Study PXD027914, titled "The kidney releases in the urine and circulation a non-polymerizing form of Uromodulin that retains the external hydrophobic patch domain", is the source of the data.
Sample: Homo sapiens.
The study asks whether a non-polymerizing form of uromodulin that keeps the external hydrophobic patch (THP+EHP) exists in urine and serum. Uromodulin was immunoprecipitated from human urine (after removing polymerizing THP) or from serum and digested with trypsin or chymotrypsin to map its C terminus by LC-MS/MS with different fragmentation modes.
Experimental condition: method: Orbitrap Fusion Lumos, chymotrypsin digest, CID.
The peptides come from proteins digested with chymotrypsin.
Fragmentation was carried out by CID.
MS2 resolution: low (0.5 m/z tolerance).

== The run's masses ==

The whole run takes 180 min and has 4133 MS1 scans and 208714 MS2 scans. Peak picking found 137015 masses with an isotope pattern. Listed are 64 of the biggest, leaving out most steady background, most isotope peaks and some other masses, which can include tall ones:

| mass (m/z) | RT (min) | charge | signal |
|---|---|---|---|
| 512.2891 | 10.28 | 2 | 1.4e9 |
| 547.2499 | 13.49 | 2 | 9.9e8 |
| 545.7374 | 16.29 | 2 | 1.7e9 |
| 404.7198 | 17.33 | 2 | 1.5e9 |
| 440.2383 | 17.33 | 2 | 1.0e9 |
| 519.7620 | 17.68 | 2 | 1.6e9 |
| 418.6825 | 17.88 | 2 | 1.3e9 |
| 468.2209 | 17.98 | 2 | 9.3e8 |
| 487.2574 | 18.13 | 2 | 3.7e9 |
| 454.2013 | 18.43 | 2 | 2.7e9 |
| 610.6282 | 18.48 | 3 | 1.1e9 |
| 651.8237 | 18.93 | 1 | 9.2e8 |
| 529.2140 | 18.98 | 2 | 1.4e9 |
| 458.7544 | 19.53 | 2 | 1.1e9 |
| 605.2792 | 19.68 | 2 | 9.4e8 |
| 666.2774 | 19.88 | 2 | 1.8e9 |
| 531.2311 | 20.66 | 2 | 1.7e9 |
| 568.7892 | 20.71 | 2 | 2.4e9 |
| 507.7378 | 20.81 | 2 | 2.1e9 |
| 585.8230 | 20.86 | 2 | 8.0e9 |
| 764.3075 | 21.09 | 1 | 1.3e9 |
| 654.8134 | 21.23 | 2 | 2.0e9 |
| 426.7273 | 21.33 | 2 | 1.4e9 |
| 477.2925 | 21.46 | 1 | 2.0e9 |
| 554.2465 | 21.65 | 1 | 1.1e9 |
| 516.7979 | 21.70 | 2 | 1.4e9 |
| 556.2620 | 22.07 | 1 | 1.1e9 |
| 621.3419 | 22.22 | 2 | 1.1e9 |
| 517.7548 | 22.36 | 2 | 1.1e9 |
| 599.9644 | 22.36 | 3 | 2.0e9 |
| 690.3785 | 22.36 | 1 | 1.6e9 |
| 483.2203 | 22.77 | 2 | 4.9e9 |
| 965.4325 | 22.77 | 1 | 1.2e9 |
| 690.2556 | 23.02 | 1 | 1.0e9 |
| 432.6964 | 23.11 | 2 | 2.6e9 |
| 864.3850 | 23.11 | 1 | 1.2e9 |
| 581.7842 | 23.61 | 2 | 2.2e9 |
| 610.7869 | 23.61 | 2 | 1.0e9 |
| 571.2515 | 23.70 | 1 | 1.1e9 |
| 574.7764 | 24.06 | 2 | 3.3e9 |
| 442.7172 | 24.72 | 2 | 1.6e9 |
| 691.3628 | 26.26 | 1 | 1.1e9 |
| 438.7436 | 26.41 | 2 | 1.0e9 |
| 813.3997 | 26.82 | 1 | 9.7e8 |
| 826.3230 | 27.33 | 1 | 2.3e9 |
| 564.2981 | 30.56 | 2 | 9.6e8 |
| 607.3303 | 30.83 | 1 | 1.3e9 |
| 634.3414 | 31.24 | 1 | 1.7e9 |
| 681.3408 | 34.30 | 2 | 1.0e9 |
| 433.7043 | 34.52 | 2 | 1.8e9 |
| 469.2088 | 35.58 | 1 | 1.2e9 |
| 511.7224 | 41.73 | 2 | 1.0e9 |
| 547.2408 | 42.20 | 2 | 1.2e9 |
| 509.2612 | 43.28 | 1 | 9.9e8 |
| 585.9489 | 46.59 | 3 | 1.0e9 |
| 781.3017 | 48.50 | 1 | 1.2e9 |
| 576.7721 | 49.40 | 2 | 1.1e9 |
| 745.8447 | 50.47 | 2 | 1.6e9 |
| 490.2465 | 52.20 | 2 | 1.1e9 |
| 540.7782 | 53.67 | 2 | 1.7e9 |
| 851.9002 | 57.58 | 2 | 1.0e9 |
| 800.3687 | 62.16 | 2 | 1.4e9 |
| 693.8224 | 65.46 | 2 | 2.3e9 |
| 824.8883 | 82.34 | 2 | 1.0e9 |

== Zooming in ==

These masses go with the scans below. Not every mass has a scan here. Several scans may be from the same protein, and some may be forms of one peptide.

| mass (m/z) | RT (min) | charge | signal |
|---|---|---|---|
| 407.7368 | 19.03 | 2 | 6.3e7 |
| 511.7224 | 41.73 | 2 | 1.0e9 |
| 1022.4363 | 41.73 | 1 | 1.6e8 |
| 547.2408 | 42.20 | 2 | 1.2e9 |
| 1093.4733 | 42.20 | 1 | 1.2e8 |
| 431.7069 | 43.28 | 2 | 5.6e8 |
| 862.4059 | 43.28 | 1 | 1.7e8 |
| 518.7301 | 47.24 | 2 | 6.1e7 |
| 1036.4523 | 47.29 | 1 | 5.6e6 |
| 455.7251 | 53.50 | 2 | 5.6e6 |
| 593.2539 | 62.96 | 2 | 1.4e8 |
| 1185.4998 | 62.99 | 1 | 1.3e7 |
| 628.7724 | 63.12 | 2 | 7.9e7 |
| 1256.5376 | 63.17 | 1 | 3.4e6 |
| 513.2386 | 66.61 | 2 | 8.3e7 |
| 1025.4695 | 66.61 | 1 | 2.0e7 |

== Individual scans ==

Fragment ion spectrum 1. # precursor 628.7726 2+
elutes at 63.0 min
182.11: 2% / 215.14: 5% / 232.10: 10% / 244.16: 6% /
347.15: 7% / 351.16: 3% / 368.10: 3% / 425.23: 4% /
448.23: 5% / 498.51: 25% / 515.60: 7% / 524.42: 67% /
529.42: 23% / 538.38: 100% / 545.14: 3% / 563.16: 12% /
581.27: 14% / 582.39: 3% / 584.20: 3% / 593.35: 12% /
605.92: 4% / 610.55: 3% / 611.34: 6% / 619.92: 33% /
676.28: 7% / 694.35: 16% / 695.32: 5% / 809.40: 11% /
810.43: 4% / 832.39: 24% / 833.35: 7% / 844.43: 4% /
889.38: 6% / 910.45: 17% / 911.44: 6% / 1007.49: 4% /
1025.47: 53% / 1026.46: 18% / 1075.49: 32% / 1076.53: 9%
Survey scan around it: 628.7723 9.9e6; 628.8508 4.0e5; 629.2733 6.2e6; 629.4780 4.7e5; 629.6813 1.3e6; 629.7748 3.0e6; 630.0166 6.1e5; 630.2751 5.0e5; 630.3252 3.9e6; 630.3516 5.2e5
Peptide: AC(cam)DTDLRGWY
Match probability: 0.99
Protein: Uromodulin (UMOD, P07911)
Assigned peaks:
  182.11 y1
  368.10 y2
  425.23 y3
  581.27 y4
  694.35 y5
  809.40 y6
  910.45 y7
  1025.47 y8
  593.35 y9++
  232.10 b2
  347.15 b3
  448.23 b4
  563.16 b5
  676.28 b6
  832.39 b7
  889.38 b8
  1075.49 b9
  538.38 b9++
  351.16 y2-NH3
  1007.49 y8-H2O
  545.14 b5-H2O
  529.42 b9-H2O++
  619.92 p-H2O++
  582.39 y4 isotope
  695.32 y5 isotope
  810.43 y6 isotope
  833.35 b7 isotope
  911.44 y7 isotope
  1026.46 y8 isotope
  1076.53 b9 isotope

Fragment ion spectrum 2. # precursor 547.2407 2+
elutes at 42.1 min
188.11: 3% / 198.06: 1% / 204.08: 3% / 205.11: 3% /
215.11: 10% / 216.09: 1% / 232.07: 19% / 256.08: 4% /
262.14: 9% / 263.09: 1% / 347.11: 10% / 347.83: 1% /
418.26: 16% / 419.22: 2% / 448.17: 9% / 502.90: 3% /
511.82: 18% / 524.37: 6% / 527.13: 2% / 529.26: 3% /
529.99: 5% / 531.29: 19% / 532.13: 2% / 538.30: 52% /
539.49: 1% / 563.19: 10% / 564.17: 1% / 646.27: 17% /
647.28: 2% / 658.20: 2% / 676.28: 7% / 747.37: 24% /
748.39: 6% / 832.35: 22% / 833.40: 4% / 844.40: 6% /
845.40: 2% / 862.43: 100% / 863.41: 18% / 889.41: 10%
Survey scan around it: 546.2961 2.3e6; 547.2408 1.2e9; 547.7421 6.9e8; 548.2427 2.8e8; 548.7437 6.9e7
Against scan 1, this peptide measures about 163.06 Da lighter. The peaks in common include that scan's b2, b3, b4, b5, b6, b7 and b8. Shifted by that mass: that scan's y2 to 205.11 (y1 here), y3 to 262.14 (y2 here), y4 to 418.26 (y3 here), y5 to 531.29 (y4 here), y6 to 646.27 (y5 here).
Peptide: AC(cam)DTDLRGW
Match probability: 0.99
Protein: Uromodulin (UMOD, P07911)
Assigned peaks:
  205.11 y1
  262.14 y2
  418.26 y3
  531.29 y4
  646.27 y5
  747.37 y6
  862.43 y7
  511.82 y8++
  232.07 b2
  347.11 b3
  448.17 b4
  563.19 b5
  676.28 b6
  832.35 b7
  889.41 b8
  188.11 y1-NH3
  844.40 y7-H2O
  502.90 y8-H2O++
  215.11 b2-NH3
  658.20 b6-H2O
  204.08 a2
  538.30 p-H2O++
  419.22 y3 isotope
  532.13 y4 isotope
  564.17 b5 isotope
  647.28 y5 isotope
  748.39 y6 isotope
  833.40 b7 isotope
  863.41 y7 isotope

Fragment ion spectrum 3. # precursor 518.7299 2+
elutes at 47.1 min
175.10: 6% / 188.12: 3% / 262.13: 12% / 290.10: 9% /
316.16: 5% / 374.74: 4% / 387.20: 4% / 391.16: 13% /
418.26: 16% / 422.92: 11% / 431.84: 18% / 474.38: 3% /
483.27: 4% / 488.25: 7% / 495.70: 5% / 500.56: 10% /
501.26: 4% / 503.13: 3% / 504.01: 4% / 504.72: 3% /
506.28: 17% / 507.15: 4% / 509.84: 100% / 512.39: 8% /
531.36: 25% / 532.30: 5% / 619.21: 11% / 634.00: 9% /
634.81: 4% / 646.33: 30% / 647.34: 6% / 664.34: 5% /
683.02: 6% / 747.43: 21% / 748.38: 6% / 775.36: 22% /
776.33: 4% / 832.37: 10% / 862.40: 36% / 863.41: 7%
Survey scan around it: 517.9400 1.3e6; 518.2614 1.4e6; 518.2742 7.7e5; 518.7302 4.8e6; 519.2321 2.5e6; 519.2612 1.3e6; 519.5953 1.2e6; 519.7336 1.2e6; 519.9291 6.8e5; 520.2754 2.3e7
Against scan 2, the neutral mass is about 57.02 Da lighter. Shared peaks include scan 2's y3, y4, y5, y6 and y7. Moved by the same mass: scan 2's b2 to 175.10, b3 to 290.10, b4 to 391.16, b5 to 506.28, b6 to 619.21.
Peptide: ACDTDLRGW
Match probability: 0.99
Protein: Uromodulin (UMOD, P07911)
Assigned peaks:
  418.26 y3
  531.36 y4
  646.33 y5
  747.43 y6
  862.40 y7
  431.84 y7++
  483.27 y8++
  175.10 b2
  290.10 b3
  391.16 b4
  506.28 b5
  619.21 b6
  775.36 b7
  832.37 b8
  188.12 y1-NH3
  422.92 y7-H2O++
  488.25 b5-H2O
  262.13 y2 or a3
  509.84 p-H2O++
  507.15 b5 isotope
  532.30 y4 isotope
  647.34 y5 isotope
  748.38 y6 isotope
  776.33 b7 isotope
  863.41 y7 isotope

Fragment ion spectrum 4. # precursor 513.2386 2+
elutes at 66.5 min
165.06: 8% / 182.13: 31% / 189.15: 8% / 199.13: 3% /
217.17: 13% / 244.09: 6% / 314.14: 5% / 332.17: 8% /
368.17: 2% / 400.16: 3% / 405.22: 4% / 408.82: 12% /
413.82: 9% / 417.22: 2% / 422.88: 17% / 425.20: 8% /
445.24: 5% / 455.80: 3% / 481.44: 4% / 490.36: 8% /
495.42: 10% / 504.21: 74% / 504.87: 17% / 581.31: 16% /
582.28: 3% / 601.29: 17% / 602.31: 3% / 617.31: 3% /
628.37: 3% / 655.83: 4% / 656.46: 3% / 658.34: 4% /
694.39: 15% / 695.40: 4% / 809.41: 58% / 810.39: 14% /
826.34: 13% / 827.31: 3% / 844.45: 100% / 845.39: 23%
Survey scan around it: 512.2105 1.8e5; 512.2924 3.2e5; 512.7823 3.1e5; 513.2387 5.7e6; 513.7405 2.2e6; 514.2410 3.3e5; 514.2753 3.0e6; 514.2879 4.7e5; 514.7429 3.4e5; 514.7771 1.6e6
Against scan 1, the neutral mass is about 231.07 Da lighter. The peaks in common include that scan's y1, y2, y3, y4, y5 and y6. Shifted by that mass: scan 1's b4 to 217.17 (b2 here), b5 to 332.17 (b3 here), b6 to 445.24 (b4 here), b7 to 601.29 (b5 here), b8 to 658.34 (b6 here).
Peptide: DTDLRGWY
Match probability: 0.99
Protein: Uromodulin (UMOD, P07911)
Assigned peaks:
  182.13 y1
  368.17 y2
  425.20 y3
  581.31 y4
  694.39 y5
  809.41 y6
  405.22 y6++
  455.80 y7++
  217.17 b2
  332.17 b3
  445.24 b4
  601.29 b5
  658.34 b6
  844.45 b7
  422.88 b7++
  165.06 y1-NH3
  199.13 b2-H2O
  314.14 b3-H2O
  826.34 b7-H2O
  189.15 a2
  417.22 a4
  504.21 p-H2O++
  582.28 y4 isotope
  602.31 b5 isotope
  695.40 y5 isotope
  810.39 y6 isotope
  845.39 b7 isotope

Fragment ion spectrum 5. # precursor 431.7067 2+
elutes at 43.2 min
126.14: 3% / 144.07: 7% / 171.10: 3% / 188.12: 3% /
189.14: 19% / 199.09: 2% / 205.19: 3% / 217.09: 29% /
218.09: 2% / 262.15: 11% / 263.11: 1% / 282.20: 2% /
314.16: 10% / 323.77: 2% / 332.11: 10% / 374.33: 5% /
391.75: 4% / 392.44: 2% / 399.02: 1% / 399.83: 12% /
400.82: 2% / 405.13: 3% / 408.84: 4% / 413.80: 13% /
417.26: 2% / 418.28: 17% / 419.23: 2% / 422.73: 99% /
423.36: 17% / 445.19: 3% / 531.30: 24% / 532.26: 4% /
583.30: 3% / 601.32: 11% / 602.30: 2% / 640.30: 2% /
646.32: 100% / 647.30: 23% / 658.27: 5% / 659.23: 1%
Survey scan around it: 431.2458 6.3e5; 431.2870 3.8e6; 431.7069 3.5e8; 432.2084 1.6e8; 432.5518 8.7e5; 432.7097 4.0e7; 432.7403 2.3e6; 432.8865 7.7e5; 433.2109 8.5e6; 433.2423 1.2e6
Against scan 4, the neutral mass is about 163.06 Da lighter. The peaks in common include that scan's b2, b3, b4, b5 and b6. Shifted by that mass: scan 4's y2 to 205.19 (y1 here), y3 to 262.15 (y2 here), y4 to 418.28 (y3 here), y5 to 531.30 (y4 here), y6 to 646.32 (y5 here).
Peptide: DTDLRGW
Match probability: 0.99
Protein: Uromodulin (UMOD, P07911)
Assigned peaks:
  205.19 y1
  262.15 y2
  418.28 y3
  531.30 y4
  646.32 y5
  323.77 y5++
  374.33 y6++
  217.09 b2
  332.11 b3
  445.19 b4
  601.32 b5
  658.27 b6
  188.12 y1-NH3
  199.09 b2-H2O
  314.16 b3-H2O
  583.30 b5-H2O
  640.30 b6-H2O
  189.14 a2
  422.73 p-H2O++
  419.23 y3 isotope
  532.26 y4 isotope
  602.30 b5 isotope
  647.30 y5 isotope
  659.23 b6 isotope

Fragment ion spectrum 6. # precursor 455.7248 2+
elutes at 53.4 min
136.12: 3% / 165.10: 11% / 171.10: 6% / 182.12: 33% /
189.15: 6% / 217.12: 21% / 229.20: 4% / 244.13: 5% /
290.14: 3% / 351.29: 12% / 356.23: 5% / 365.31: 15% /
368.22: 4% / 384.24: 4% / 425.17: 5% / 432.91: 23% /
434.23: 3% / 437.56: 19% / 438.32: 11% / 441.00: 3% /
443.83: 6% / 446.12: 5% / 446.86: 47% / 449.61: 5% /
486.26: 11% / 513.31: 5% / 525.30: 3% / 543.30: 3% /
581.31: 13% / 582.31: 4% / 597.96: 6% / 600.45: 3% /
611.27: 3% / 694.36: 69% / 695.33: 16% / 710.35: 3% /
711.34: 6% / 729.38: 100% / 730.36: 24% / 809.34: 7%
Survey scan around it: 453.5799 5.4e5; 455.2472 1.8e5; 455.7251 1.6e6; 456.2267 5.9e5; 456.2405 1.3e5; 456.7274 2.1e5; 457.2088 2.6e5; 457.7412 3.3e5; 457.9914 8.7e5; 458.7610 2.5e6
Compared with scan 4, the neutral mass is about 115.03 Da lighter. Shared peaks include that scan's y1, y2, y3, y4, y5 and y6. Moved by the same mass, divided by the ion's charge: that scan's b3 to 217.12 (b2 here), b5 to 486.26 (b4 here), b6 to 543.30 (b5 here), b7 to 729.38 (b6 here), b7++ to 365.31 (b6++ here).
Peptide: TDLRGWY
Match probability: 0.99
Protein: Uromodulin (UMOD, P07911)
Assigned peaks:
  182.12 y1
  368.22 y2
  425.17 y3
  581.31 y4
  694.36 y5
  809.34 y6
  217.12 b2
  486.26 b4
  543.30 b5
  729.38 b6
  365.31 b6++
  165.10 y1-NH3
  525.30 b5-H2O
  711.34 b6-H2O
  189.15 a2
  446.86 p-H2O++
  136.12 imm. Y
  582.31 y4 isotope
  695.33 y5 isotope
  730.36 b6 isotope

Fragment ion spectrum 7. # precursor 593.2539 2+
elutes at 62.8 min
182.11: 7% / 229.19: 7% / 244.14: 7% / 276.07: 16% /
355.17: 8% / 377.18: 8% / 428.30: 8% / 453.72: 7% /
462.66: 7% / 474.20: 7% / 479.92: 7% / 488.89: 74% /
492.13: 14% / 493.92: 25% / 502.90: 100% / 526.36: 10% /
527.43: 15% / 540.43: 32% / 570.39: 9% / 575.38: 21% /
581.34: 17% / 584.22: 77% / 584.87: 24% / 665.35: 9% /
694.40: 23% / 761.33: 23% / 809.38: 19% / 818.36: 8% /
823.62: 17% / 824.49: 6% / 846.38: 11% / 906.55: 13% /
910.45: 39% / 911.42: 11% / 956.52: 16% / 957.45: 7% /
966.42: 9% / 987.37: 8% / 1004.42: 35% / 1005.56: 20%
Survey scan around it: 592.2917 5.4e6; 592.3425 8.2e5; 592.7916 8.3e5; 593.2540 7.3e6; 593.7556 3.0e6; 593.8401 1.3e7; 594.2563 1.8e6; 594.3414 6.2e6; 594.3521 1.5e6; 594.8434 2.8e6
Against scan 1, the neutral mass is about 71.04 Da lighter. The peaks in common include that scan's y1, y4, y5, y6 and y7. Shifted by that mass: scan 1's b3 to 276.07 (b2 here), b4 to 377.18 (b3 here), b5 to 492.13 (b4 here), b7 to 761.33 (b6 here), b8 to 818.36 (b7 here).
Peptide: C(cam)DTDLRGWY
Match probability: 0.99
Protein: Uromodulin (UMOD, P07911)
Assigned peaks:
  182.11 y1
  581.34 y4
  694.40 y5
  809.38 y6
  910.45 y7
  276.07 b2
  377.18 b3
  492.13 b4
  761.33 b6
  818.36 b7
  1004.42 b8
  502.90 b8++
  474.20 b4-H2O
  987.37 b8-NH3
  584.22 p-H2O++
  911.42 y7 isotope
  1005.56 b8 isotope

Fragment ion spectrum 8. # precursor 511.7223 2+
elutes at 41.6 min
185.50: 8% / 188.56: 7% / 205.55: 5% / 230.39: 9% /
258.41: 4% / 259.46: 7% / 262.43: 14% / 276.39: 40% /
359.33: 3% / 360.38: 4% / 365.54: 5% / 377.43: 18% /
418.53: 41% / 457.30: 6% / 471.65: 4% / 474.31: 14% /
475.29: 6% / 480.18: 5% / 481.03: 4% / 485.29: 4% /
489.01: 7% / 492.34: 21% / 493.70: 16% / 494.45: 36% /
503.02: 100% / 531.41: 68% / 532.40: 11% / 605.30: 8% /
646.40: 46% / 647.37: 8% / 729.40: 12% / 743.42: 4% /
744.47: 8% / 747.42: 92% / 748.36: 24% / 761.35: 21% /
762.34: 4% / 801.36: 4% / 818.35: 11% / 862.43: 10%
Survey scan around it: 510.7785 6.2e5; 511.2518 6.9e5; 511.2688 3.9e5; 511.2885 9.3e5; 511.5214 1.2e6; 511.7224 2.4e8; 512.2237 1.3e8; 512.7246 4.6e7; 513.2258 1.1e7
Relative to scan 3, this peptide measures about 14.02 Da lighter. The peaks in common include scan 3's y3, y4, y5, y6 and y7. Moved by the same mass: scan 3's b3 to 276.39 (b2 here), b4 to 377.43 (b3 here), b5 to 492.34 (b4 here), b6 to 605.30 (b5 here), b7 to 761.35 (b6 here).
Peptide: C(cam)DTDLRGW
Match probability: 0.99
Protein: Uromodulin (UMOD, P07911)
Assigned peaks:
  262.43 y2
  418.53 y3
  531.41 y4
  646.40 y5
  747.42 y6
  862.43 y7
  276.39 b2
  377.43 b3
  492.34 b4
  605.30 b5
  761.35 b6
  818.35 b7
  729.40 y6-H2O
  359.33 b3-H2O
  474.31 b4-H2O
  743.42 b6-H2O
  744.47 b6-NH3
  801.36 b7-NH3
  503.02 p-H2O++
  532.40 y4 isotope
  647.37 y5 isotope
  748.36 y6 isotope
  762.34 b6 isotope

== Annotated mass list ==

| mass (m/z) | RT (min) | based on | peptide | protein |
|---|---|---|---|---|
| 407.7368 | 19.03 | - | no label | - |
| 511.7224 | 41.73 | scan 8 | C(cam)DTDLRGW | UMOD |
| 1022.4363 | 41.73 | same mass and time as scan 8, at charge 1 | C(cam)DTDLRGW | UMOD |
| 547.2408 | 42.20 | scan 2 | AC(cam)DTDLRGW | UMOD |
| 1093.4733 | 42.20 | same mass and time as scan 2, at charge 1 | AC(cam)DTDLRGW | UMOD |
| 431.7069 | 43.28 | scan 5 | DTDLRGW | UMOD |
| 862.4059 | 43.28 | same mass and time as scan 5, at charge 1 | DTDLRGW | UMOD |
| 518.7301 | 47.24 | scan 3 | ACDTDLRGW | UMOD |
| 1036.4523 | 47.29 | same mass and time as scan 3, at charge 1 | ACDTDLRGW | UMOD |
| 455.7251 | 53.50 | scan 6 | TDLRGWY | UMOD |
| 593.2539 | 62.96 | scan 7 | C(cam)DTDLRGWY | UMOD |
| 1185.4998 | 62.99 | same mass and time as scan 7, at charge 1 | C(cam)DTDLRGWY | UMOD |
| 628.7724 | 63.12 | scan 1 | AC(cam)DTDLRGWY | UMOD |
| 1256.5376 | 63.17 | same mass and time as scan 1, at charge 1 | AC(cam)DTDLRGWY | UMOD |
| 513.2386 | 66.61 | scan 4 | DTDLRGWY | UMOD |
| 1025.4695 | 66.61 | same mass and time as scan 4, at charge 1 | DTDLRGWY | UMOD |

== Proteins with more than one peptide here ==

- Scans 1, 2, 3, 4, 5, 6, 7 and 8: 7 peptides of Uromodulin (UMOD, P07911). These scans cover residues 194-203 of its 640 residues.